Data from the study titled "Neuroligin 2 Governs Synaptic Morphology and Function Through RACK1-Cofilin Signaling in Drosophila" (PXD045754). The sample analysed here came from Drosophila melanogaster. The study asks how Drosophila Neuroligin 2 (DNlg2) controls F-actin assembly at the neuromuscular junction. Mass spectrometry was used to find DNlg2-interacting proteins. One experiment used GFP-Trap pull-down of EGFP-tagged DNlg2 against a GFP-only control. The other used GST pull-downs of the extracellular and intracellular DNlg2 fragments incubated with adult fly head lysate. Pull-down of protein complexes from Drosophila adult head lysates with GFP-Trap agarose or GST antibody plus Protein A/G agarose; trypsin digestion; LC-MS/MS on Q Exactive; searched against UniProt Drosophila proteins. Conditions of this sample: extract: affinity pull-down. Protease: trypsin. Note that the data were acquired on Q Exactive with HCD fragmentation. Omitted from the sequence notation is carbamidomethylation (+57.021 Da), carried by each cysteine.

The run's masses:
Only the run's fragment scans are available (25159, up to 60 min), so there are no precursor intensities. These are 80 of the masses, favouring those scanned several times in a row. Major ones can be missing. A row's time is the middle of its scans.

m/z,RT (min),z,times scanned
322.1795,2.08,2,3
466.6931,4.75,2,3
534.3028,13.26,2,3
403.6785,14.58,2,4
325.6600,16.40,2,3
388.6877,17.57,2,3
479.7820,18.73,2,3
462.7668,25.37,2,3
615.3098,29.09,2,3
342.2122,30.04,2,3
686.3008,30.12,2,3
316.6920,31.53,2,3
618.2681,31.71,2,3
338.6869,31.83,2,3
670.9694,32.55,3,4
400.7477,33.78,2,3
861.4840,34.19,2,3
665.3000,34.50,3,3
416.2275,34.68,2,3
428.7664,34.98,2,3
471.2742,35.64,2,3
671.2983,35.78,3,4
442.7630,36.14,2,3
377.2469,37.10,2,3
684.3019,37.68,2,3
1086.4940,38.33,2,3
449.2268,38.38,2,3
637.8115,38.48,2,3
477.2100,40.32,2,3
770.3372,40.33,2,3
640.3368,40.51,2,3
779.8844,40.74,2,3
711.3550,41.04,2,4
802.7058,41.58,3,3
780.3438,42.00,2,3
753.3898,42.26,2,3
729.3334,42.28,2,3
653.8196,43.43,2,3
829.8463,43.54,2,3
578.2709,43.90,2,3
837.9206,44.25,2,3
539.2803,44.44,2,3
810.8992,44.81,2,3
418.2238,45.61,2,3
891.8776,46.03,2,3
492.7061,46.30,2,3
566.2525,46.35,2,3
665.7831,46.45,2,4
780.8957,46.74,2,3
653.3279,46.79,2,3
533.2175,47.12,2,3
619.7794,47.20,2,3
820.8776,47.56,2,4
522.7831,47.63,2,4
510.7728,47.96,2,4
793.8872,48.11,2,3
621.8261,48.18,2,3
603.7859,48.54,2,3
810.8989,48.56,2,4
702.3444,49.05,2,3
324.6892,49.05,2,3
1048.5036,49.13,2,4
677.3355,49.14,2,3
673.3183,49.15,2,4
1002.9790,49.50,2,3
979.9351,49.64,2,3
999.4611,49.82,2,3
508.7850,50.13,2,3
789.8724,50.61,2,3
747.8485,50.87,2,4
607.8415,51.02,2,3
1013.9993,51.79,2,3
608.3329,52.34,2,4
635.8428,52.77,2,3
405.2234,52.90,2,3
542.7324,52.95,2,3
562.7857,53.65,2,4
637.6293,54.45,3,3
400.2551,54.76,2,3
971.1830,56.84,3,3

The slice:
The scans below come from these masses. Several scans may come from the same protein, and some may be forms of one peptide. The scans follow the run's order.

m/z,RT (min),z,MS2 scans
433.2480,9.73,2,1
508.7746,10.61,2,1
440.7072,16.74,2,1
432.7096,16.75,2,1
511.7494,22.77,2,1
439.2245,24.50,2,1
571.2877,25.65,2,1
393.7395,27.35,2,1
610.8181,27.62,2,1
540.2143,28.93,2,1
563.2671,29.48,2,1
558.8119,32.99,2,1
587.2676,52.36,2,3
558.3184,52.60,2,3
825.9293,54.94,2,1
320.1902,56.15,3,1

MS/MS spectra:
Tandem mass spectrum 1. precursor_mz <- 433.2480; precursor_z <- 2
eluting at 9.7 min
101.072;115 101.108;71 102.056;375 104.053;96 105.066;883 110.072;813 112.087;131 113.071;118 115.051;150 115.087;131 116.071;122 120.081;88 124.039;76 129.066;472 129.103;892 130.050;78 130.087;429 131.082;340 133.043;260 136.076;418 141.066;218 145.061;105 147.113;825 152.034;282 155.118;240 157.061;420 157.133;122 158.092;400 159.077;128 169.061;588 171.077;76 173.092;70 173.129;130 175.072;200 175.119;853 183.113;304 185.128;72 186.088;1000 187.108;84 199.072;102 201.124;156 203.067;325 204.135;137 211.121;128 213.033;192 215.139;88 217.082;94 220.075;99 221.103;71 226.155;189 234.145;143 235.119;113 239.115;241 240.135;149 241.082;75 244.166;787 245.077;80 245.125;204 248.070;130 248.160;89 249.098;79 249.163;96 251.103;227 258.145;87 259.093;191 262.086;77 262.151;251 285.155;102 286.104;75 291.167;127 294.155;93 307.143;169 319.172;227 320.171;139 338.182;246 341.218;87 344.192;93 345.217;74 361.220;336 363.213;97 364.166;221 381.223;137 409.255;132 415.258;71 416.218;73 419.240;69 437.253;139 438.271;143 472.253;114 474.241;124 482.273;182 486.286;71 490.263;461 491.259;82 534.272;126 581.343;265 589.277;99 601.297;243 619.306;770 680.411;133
Plausible peptides:
  GQVVTHPK | 99%
Protein: LD43683p (obst-A, Q9VR79)
Labelled peaks: Imm-Q = 101.07, Imm-K = 101.11, Imm-H = 110.07, y1-H2O = 129.10, y1-NH3 = 130.09, y1 = 147.11, a2 = 158.09, b2-NH3 = 169.06, b2 = 186.09, y2-H2O = 226.16, y2 = 244.17, b3 = 285.16, internal VTH-H2O = 320.17, internal VTH = 338.18, y3-H2O = 363.21, y3 = 381.22, internal VVTH = 437.25, y4 = 482.27, y5 = 581.34, y6 = 680.41

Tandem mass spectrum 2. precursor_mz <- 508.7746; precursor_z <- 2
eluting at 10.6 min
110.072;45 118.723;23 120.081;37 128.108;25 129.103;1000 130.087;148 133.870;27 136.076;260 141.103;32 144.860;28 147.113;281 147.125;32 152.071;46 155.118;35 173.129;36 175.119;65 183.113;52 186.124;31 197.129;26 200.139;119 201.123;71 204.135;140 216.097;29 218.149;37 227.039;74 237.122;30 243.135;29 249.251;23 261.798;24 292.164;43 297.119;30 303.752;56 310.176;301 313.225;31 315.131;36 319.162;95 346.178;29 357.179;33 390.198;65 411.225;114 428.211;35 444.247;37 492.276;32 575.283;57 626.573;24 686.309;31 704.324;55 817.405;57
Plausible peptides:
  AKIENAADGK | 99%
Protein: Nucleoplasmin-like protein (Nlp, Q27415)
Labelled peaks: y1-H2O = 129.10, y1-NH3 = 130.09, y1 = 147.11, b2-NH3 = 183.11, y2-H2O = 186.12, b2 = 200.14, y2 = 204.14, internal ENA-H2O = 297.12, b3 = 313.23, internal ENA = 315.13, y3 = 319.16, internal IEN = 357.18, y4 = 390.20, y6 = 575.28, y7-H2O = 686.31, y7 = 704.32, y8 = 817.41

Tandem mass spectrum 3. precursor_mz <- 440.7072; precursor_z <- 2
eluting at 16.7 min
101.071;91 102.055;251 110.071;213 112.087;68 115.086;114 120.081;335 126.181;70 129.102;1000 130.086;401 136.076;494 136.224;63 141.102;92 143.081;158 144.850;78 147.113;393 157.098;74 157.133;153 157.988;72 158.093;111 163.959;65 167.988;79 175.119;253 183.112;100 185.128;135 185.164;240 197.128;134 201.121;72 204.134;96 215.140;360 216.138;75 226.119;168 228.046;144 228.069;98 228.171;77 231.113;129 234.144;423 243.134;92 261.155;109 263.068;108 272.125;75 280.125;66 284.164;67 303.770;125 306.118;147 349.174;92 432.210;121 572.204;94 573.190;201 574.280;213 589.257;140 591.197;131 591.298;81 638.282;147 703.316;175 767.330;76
Plausible peptides:
  IEAAM[Oxidation]DSK | 99%
Protein: a variant or close relative of Serine/threonine-protein phosphatase PP2A 65 kDa regulatory subunit (Pp2A-29B, P36179)
Labelled peaks: Imm-E = 102.06, y1-H2O = 129.10, y1-NH3 = 130.09, y1 = 147.11, a2 = 215.14, y2-H2O = 216.14, y2 = 234.14, b2 = 243.13, internal EAA = 272.13, y3 = 349.17, y4-CH4SO = 432.21, y6-CH4SO = 574.28, y6 = 638.28, y7 = 767.33

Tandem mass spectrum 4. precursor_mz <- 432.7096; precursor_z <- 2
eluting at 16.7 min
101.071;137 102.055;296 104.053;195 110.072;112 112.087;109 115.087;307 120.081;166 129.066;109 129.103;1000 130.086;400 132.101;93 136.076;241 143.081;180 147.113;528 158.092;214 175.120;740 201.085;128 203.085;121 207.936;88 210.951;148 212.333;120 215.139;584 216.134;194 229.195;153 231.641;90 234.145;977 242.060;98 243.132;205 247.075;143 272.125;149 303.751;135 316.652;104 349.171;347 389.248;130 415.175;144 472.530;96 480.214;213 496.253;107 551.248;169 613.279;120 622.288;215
Compared with scan 3, this peptide measures about 16.00 Da lighter. Recurring here: scan 3's b2, y1, y2 and y3. Shifted by that mass: scan 3's y6 to 622.29.
Plausible peptides:
  IEAAMDSK | 99%
Protein: a variant or close relative of Serine/threonine-protein phosphatase PP2A 65 kDa regulatory subunit (Pp2A-29B, P36179)
Labelled peaks: Imm-E = 102.06, Imm-M = 104.05, internal AA-CO = 115.09, y1-H2O = 129.10, y1-NH3 = 130.09, internal AA = 143.08, y1 = 147.11, internal EA = 201.09, internal AM = 203.09, a2 = 215.14, y2-H2O = 216.13, y2 = 234.15, b2 = 243.13, internal MD = 247.08, internal EAA = 272.13, y3 = 349.17, y4 = 480.21, y5 = 551.25, y6 = 622.29

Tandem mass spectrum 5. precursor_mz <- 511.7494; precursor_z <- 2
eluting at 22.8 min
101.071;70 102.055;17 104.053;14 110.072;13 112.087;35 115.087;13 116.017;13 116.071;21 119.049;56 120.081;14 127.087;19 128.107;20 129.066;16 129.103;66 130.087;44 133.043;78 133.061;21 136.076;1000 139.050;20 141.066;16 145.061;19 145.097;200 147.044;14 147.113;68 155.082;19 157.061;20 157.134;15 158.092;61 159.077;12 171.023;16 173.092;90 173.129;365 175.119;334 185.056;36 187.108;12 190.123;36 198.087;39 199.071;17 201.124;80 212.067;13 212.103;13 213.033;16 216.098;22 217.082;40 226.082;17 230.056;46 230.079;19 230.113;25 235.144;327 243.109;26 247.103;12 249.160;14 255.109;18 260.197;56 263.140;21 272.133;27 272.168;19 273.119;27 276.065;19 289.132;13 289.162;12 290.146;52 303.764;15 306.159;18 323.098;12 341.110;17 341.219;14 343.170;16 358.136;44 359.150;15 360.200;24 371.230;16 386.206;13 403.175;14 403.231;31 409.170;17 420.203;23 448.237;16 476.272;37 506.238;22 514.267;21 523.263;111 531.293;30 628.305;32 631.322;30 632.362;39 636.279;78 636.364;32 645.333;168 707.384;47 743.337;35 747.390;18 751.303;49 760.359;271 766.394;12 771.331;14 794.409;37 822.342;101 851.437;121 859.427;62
Plausible peptides:
  YVDNQLDR | 99%
Protein: RE45833p (Fundc1, Q9VL16)
Labelled peaks: Imm-Q = 101.07, Imm-R-NH3 = 112.09, Imm-Y = 136.08, y1-NH3 = 158.09, y1 = 175.12, internal DN = 230.08, a2 = 235.14, internal NQ = 243.11, b2 = 263.14, y2-H2O = 272.13, y2-NH3 = 273.12, y2 = 290.15, internal DNQ = 358.14, y3-NH3 = 386.21, y3 = 403.23, y4-NH3 = 514.27, y4 = 531.29, y5-NH3 = 628.31, y5 = 645.33, y6-NH3 = 743.34, y6 = 760.36, y7 = 859.43

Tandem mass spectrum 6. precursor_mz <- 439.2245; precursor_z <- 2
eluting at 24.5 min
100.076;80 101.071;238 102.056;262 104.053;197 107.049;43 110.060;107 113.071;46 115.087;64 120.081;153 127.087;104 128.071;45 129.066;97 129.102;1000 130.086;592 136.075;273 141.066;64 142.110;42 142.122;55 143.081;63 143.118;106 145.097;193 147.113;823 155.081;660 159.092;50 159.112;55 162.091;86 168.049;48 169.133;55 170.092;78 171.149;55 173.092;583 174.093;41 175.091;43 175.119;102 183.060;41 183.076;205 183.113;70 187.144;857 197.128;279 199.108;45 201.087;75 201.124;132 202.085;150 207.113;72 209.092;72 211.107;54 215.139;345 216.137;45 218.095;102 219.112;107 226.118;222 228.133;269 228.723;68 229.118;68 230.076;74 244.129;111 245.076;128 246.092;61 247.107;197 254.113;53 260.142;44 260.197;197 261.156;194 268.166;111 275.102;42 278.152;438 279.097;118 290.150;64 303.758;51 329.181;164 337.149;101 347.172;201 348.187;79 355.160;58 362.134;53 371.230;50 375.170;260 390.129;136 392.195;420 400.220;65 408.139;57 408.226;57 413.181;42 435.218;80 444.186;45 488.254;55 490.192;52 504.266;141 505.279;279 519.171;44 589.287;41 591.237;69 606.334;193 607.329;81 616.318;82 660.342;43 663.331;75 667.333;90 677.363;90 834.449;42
Plausible peptides:
  EAATLNMK | 99%
Protein: Serine/threonine-protein phosphatase PP2A 65 kDa regulatory subunit (Pp2A-29B, P36179)
Labelled peaks: a1 = 102.06, Imm-M = 104.05, y1-H2O = 129.10, y1-NH3 = 130.09, y1 = 147.11, a2 = 173.09, b2-H2O = 183.08, b2 = 201.09, a3 = 244.13, b3-H2O = 254.11, y2-H2O = 260.14, y2 = 278.15, internal TLN = 329.18, b4-H2O = 355.16, y3-NH3 = 375.17, y3 = 392.20, internal ATLN = 400.22, y4-NH3 = 488.25, y4 = 505.28, y6-NH3 = 660.34, y6 = 677.36

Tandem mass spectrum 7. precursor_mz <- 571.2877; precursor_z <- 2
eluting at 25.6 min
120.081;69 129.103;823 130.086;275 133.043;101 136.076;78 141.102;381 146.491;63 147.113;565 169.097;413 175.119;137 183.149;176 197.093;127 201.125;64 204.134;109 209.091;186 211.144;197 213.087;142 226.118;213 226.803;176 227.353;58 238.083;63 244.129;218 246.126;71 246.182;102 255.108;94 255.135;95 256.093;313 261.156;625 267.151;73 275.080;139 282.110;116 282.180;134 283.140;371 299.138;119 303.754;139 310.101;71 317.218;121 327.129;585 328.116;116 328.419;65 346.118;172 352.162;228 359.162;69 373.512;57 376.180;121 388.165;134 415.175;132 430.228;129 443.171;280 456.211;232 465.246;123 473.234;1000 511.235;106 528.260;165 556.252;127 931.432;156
Plausible peptides:
  LPANCIPDNK | 99%
Protein: Rabconnectin-3B, isoform A (Rbcn-3B, Q9W543)
Labelled peaks: y1-H2O = 129.10, y1-NH3 = 130.09, Imm-C(cam) = 133.04, y1 = 147.11, a2 = 183.15, b2 = 211.14, y2-NH3 = 244.13, y2 = 261.16, b3 = 282.18, internal PAN = 283.14, internal PDN = 327.13, internal ANC = 346.12, y3 = 376.18, internal NCI = 388.17, internal PANC = 443.17, y4-NH3 = 456.21, y4 = 473.23, a5 = 528.26, b5 = 556.25, y8 = 931.43

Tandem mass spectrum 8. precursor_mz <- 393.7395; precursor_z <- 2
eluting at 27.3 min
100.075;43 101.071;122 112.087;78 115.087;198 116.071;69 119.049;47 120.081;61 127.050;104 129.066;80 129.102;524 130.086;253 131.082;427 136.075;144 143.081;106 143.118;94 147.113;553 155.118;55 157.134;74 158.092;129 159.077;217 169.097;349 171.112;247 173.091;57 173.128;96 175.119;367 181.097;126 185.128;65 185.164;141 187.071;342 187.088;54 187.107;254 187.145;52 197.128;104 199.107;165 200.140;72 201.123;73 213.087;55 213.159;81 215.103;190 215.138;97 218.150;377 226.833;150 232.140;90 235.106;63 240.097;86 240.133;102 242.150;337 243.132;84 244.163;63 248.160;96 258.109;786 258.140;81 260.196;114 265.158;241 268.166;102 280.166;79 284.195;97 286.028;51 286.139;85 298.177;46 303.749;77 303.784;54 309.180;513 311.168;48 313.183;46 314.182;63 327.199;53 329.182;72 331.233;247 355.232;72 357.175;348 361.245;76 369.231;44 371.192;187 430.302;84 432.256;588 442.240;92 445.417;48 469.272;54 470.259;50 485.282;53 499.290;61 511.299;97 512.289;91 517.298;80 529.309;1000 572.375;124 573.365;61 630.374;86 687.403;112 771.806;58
Plausible peptides:
  VDAAVLAK | 99%
Protein: Arginine kinase 1 (Argk1, P48610)
Labelled peaks: y1-H2O = 129.10, y1-NH3 = 130.09, y1 = 147.11, a2 = 187.11, y2-H2O = 200.14, y2-NH3 = 201.12, b2 = 215.10, y2 = 218.15, b3 = 286.14, a4 = 329.18, y3 = 331.23, b4 = 357.18, y4 = 430.30, y6 = 572.38, y7 = 687.40

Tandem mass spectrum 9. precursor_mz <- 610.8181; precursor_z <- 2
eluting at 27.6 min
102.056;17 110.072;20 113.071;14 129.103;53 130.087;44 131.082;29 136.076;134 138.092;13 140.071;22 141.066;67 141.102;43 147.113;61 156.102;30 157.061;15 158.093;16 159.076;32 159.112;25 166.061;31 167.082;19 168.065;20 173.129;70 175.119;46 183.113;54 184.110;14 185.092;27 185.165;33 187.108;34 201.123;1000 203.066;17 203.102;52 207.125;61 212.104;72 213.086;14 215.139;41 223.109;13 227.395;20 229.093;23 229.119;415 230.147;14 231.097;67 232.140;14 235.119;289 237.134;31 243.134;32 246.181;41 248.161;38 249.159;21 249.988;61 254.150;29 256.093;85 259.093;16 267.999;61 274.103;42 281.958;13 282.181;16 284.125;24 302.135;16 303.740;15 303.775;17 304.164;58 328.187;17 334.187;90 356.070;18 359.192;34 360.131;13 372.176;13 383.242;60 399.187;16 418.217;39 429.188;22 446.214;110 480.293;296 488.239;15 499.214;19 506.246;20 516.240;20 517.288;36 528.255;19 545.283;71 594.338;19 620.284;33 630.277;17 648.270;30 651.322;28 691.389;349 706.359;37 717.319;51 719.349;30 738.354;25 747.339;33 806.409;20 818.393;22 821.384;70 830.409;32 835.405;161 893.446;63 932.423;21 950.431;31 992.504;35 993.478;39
Plausible peptides:
  DLVSDPNPHVK | 99%
Protein: Serine/threonine-protein phosphatase PP2A 65 kDa regulatory subunit (Pp2A-29B, P36179)
Labelled peaks: Imm-H = 110.07, y1-H2O = 129.10, y1-NH3 = 130.09, y1 = 147.11, internal VS-CO = 159.11, internal PN-CO = 184.11, internal DP-CO = 185.09, internal VS = 187.11, a2 = 201.12, internal SD = 203.07, internal PH-CO = 207.13, internal PN = 212.10, internal DP = 213.09, b2 = 229.12, internal PH = 235.12, internal HV = 237.13, y2 = 246.18, internal VSD-H2O = 284.13, internal VSD = 302.14, b3 = 328.19, internal PHV = 334.19, y3 = 383.24, internal VSDP = 399.19, internal PNPH = 446.21, y4 = 480.29, b9++ = 488.24, internal PNPHV = 545.28, y5 = 594.34, y6 = 691.39, y7 = 806.41, y8 = 893.45, y9 = 992.50

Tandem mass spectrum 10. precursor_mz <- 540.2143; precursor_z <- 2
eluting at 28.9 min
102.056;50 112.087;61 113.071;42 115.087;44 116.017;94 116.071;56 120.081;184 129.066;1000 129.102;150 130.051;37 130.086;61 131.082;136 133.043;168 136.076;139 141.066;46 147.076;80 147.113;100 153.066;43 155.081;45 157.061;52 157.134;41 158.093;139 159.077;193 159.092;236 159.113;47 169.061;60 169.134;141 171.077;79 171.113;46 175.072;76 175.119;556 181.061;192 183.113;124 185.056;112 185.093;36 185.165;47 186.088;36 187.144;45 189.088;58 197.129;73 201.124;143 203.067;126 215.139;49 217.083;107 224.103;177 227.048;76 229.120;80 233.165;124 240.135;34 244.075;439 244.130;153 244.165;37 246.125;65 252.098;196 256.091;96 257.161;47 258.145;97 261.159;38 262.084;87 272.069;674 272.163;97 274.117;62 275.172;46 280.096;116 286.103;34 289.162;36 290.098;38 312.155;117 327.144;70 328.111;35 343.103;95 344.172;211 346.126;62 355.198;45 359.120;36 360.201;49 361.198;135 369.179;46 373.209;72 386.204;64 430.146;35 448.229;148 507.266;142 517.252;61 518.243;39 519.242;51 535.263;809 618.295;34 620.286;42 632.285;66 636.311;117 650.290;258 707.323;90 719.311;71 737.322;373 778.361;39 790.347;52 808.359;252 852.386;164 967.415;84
Plausible peptides:
  [Gln->pyro-Glu]-QCASDSSWR | 99%
Protein: Serine/threonine-protein phosphatase PP2A 65 kDa regulatory subunit (Pp2A-29B, P36179)
Labelled peaks: Imm-R-NH3 = 112.09, Imm-C(cam) = 133.04, y1-NH3 = 158.09, Imm-W = 159.09, y1 = 175.12, a2 = 244.08, b2 = 272.07, internal SDS = 290.10, y2-NH3 = 344.17, y2 = 361.20, y3 = 448.23, y4-H2O = 517.25, y4 = 535.26, y5-H2O = 632.29, y5 = 650.29, y6-H2O = 719.31, y6 = 737.32, y7-H2O = 790.35, y7 = 808.36

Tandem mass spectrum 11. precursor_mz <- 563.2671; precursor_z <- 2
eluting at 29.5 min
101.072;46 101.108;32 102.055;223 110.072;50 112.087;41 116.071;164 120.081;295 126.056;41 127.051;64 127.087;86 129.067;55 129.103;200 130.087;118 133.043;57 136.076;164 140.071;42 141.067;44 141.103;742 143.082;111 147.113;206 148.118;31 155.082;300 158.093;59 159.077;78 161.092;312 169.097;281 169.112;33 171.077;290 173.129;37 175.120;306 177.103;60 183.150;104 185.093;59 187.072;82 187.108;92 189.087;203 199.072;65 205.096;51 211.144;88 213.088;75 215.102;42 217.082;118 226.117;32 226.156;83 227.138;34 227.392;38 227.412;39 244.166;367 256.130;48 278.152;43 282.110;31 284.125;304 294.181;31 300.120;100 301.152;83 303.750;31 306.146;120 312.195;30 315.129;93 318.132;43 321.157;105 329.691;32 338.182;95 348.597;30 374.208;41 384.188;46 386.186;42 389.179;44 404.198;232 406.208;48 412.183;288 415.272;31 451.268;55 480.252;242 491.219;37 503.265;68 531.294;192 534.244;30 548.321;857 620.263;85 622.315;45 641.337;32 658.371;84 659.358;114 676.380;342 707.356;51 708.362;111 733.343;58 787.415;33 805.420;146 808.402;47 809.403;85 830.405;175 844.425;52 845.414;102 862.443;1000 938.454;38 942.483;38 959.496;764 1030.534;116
Plausible peptides:
  TSETGFVCPK | 99%
Protein: LD43683p (obst-A, Q9VR79)
Labelled peaks: Imm-K = 101.11, Imm-E = 102.06, Imm-F = 120.08, y1-H2O = 129.10, y1-NH3 = 130.09, Imm-C(cam) = 133.04, y1 = 147.11, y1 iso1 = 148.12, a2 = 161.09, b2-H2O = 171.08, b2 = 189.09, y2-H2O = 226.16, y2-NH3 = 227.14, y2 = 244.17, b3-H2O = 300.12, b3 = 318.13, y3-H2O = 386.19, y3 = 404.20, y4 = 503.27, y6 = 707.36, y7 = 808.40

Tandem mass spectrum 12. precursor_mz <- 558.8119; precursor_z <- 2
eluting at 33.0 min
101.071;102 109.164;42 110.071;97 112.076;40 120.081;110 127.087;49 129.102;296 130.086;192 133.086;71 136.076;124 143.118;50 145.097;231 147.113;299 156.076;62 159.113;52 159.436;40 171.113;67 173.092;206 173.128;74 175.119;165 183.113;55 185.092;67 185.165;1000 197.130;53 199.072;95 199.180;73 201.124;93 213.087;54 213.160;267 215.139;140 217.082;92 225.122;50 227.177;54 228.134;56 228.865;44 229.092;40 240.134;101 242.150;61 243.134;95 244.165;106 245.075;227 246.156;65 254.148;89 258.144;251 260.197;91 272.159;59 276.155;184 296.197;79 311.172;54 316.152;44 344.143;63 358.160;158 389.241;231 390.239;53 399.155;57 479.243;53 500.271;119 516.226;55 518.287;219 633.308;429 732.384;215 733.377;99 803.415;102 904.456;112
Plausible peptides:
  LVTAVN[Deamidated]EIEK | 99%
Protein: Arginine kinase 1 (Argk1, P48610)
Labelled peaks: y1-H2O = 129.10, y1-NH3 = 130.09, internal AV-CO = 143.12, internal TA-CO = 145.10, y1 = 147.11, internal AV = 171.11, internal TA = 173.09, internal VT-CO = 173.13, internal VT-H2O = 183.11, a2 = 185.17, internal VT = 201.12, b2 = 213.16, internal EI-CO = 215.14, internal N[Deamidated]E-CO = 217.08, internal EI-H2O = 225.12, internal EI = 243.13, internal N[Deamidated]E = 245.08, internal VTA-H2O = 254.15, y2-H2O = 258.14, internal VTA = 272.16, y2 = 276.16, b3-H2O = 296.20, internal VN[Deamidated]E = 344.14, internal N[Deamidated]EI = 358.16, y3 = 389.24, y4-H2O = 500.27, y4 = 518.29, y5 = 633.31, y6 = 732.38, y7 = 803.42, y8 = 904.46

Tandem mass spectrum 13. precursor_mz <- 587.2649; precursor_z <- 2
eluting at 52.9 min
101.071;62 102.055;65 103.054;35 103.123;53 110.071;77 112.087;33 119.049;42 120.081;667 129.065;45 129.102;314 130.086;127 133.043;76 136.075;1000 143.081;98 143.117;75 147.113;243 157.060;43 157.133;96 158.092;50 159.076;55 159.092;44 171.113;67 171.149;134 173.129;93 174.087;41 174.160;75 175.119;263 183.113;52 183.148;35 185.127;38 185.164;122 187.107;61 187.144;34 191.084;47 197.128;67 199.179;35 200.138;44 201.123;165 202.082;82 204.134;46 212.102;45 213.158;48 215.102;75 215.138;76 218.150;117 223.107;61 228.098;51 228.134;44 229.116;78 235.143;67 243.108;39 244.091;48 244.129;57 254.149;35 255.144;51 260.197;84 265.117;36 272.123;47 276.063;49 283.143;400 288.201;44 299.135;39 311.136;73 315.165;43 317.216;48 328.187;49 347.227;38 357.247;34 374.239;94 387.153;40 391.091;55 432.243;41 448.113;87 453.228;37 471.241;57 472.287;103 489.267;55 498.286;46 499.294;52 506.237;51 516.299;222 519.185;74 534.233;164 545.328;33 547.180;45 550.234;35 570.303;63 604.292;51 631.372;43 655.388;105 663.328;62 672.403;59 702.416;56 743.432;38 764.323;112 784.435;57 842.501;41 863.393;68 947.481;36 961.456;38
Plausible peptides:
  FYVCDDGVAK | 99%
Protein: LD43683p (obst-A, Q9VR79)
Labelled peaks: Imm-F = 120.08, y1-H2O = 129.10, y1-NH3 = 130.09, Imm-C(cam) = 133.04, Imm-Y = 136.08, y1 = 147.11, y2-H2O = 200.14, y2-NH3 = 201.12, y2 = 218.15, internal GVA = 228.13, internal DGV = 272.12, a2 = 283.14, b2 = 311.14, y3 = 317.22, y4 = 374.24, internal DDGV = 387.15, internal CDD = 391.09, internal CDDG = 448.11, y5 = 489.27, y6 = 604.29, y7 = 764.32, y8 = 863.39

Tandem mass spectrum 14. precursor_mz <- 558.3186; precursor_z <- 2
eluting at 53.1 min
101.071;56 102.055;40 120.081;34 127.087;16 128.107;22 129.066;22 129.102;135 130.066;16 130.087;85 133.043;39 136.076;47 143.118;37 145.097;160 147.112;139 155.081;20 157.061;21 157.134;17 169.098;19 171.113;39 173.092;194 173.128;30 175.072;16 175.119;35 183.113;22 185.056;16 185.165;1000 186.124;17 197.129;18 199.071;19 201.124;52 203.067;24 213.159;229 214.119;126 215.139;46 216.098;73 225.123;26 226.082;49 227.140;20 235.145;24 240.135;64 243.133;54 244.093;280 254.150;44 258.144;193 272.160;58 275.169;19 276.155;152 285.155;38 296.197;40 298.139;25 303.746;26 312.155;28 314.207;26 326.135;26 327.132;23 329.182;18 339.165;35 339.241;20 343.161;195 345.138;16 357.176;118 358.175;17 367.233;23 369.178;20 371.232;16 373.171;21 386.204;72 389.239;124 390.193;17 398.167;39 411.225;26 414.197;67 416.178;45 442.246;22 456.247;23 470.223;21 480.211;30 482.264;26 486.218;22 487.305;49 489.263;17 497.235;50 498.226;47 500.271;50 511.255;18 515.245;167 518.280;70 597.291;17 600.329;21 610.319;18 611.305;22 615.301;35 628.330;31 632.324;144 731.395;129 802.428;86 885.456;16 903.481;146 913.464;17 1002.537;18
Against scan 12, the neutral mass is about 0.99 Da lighter. Shared peaks include scan 12's b2, y1, y2, y3 and y4. Shifted by that mass: that scan's y5 to 632.32, y6 to 731.40, y7 to 802.43, y8 to 903.48.
Plausible peptides:
  LVTAVNEIEK | 99%
Protein: Arginine kinase 1 (Argk1, P48610)
Labelled peaks: Imm-E = 102.06, y1-H2O = 129.10, y1-NH3 = 130.09, internal AV-CO = 143.12, internal TA-CO = 145.10, y1 = 147.11, internal TA-H2O = 155.08, internal AV = 171.11, internal TA = 173.09, internal VT-CO = 173.13, internal VT-H2O = 183.11, a2 = 185.17, internal VN-CO = 186.12, internal VT = 201.12, b2 = 213.16, internal VN = 214.12, internal EI-CO = 215.14, internal NE-CO = 216.10, internal EI-H2O = 225.12, internal NE-H2O = 226.08, internal EI = 243.13, internal NE = 244.09, internal VTA-H2O = 254.15, y2-H2O = 258.14, internal VTA = 272.16, y2 = 276.16, internal AVN = 285.16, b3-H2O = 296.20, b3 = 314.21, internal NEI-H2O = 339.17, internal VNE = 343.16, internal NEI = 357.18, b4-H2O = 367.23, y3-H2O = 371.23, internal TAVN = 386.20, y3 = 389.24, internal AVNE = 414.20, internal VNEI = 456.25, internal NEIE = 486.22, y4-H2O = 500.27, y4 = 518.28, y5-NH3 = 615.30, y5 = 632.32, y6 = 731.40, y7 = 802.43, y8 = 903.48, y9 = 1002.54

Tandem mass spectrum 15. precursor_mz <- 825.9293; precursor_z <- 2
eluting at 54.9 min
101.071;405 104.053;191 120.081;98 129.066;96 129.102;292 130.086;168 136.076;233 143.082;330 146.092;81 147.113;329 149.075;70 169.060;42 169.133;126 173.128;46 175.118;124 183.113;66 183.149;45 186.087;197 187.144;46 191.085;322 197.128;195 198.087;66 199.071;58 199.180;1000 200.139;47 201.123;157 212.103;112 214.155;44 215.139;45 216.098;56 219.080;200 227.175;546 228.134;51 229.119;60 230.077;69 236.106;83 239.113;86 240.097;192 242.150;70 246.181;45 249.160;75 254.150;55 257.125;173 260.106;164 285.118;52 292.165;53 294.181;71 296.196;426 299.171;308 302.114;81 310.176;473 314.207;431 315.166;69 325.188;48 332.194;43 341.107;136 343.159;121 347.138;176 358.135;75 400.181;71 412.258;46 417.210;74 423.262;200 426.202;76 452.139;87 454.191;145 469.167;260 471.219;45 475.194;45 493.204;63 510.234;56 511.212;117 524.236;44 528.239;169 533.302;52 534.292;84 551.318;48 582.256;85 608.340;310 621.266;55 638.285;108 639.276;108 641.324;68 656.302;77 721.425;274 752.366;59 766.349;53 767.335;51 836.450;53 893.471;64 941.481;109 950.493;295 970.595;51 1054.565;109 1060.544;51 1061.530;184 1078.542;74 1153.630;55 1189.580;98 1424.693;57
Plausible peptides:
  IISMQQGGDLGQIYK | 99%
Protein: Arginine kinase 1 (Argk1, P48610)
Labelled peaks: Imm-Q = 101.07, Imm-M = 104.05, y1-H2O = 129.10, y1-NH3 = 130.09, Imm-Y = 136.08, y1 = 147.11, internal IS-CO = 173.13, internal IS-H2O = 183.11, internal QG = 186.09, internal SM-CO = 191.09, a2 = 199.18, internal IS = 201.12, internal QI-CO = 214.16, internal SM = 219.08, b2 = 227.18, internal DL = 229.12, internal GGD = 230.08, internal QI = 242.15, internal QQ = 257.13, internal MQ = 260.11, y2-H2O = 292.17, b3-H2O = 296.20, internal LGQ = 299.17, y2 = 310.18, b3 = 314.21, internal GGDL = 343.16, internal SMQ = 347.14, internal QGGD = 358.14, internal LGQI = 412.26, y3 = 423.26, internal SMQQ = 475.19, y4-NH3 = 534.29, y4 = 551.32, y5 = 608.34, y6 = 721.43, y7 = 836.45, y8 = 893.47, y9 = 950.49, y10-H2O = 1060.54, y10-NH3 = 1061.53, y10 = 1078.54, y11-NH3 = 1189.58, y13 = 1424.69

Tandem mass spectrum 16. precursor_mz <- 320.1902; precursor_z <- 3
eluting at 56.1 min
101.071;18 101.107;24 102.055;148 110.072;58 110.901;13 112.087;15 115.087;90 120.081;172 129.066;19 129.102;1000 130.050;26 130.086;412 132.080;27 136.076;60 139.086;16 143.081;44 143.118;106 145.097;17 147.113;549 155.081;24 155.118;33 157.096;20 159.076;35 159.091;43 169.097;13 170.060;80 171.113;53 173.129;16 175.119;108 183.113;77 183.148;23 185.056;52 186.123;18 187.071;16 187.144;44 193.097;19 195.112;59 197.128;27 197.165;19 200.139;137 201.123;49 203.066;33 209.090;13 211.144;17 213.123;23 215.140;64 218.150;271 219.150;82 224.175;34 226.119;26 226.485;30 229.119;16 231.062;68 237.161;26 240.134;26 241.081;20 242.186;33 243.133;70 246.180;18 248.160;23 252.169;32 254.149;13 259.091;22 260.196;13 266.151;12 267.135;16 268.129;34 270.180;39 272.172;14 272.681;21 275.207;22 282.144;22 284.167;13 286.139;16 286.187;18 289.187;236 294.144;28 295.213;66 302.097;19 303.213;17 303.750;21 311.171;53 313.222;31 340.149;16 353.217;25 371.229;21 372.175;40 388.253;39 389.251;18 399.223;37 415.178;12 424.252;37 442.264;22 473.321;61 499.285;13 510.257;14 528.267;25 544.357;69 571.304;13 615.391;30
Plausible peptides:
  AKLEEVAAK | 99%
Protein: Arginine kinase 1 (Argk1, P48610)
Labelled peaks: Imm-K = 101.11, Imm-E = 102.06, y1-H2O = 129.10, y1-NH3 = 130.09, y3++ = 145.10, y1 = 147.11, b2-NH3 = 183.11, b2 = 200.14, y2-NH3 = 201.12, b4-NH3++ = 213.12, y2 = 218.15, y3 = 289.19, b3-H2O = 295.21, b3 = 313.22, y4-NH3 = 371.23, internal LEE = 372.18, y4 = 388.25, b4-H2O = 424.25, b4 = 442.26, y5-H2O = 499.29, b5 = 571.30

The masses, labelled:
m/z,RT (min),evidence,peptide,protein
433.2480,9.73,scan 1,GQVVTHPK,obst-A
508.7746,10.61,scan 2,AKIENAADGK,Nlp
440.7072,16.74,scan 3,IEAAM[Oxidation]DSK,a variant or close relative of Pp2A-29B
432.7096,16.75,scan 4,IEAAMDSK,a variant or close relative of Pp2A-29B
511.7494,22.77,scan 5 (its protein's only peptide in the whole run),YVDNQLDR,Fundc1 (rests on one peptide)
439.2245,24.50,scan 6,EAATLNMK,Pp2A-29B
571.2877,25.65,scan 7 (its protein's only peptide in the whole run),LPANCIPDNK,Rbcn-3B (rests on one peptide)
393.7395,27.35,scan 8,VDAAVLAK,Argk1
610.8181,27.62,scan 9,DLVSDPNPHVK,Pp2A-29B
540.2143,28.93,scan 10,[Gln->pyro-Glu]-QCASDSSWR,Pp2A-29B
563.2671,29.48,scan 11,TSETGFVCPK,obst-A
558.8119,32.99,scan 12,LVTAVN[Deamidated]EIEK,Argk1
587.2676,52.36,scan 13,FYVCDDGVAK,obst-A
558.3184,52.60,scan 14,LVTAVNEIEK,Argk1
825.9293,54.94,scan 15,IISMQQGGDLGQIYK,Argk1
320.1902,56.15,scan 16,AKLEEVAAK,Argk1

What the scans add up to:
- Scans 1, 11 and 13: 3 peptides of LD43683p (obst-A, Q9VR79). These scans cover residues 41-50, 154-163 and 172-179 of its 237 residues.
- Scans 3, 4, 6, 9 and 10: 4 peptides of Serine/threonine-protein phosphatase PP2A 65 kDa regulatory subunit (Pp2A-29B, P36179) or of its close relatives.
- Scans 8, 12, 14, 15 and 16: 4 peptides of Arginine kinase 1 (Argk1, P48610). These scans cover residues 2-9, 230-244, 246-255 and 295-303 of its 356 residues.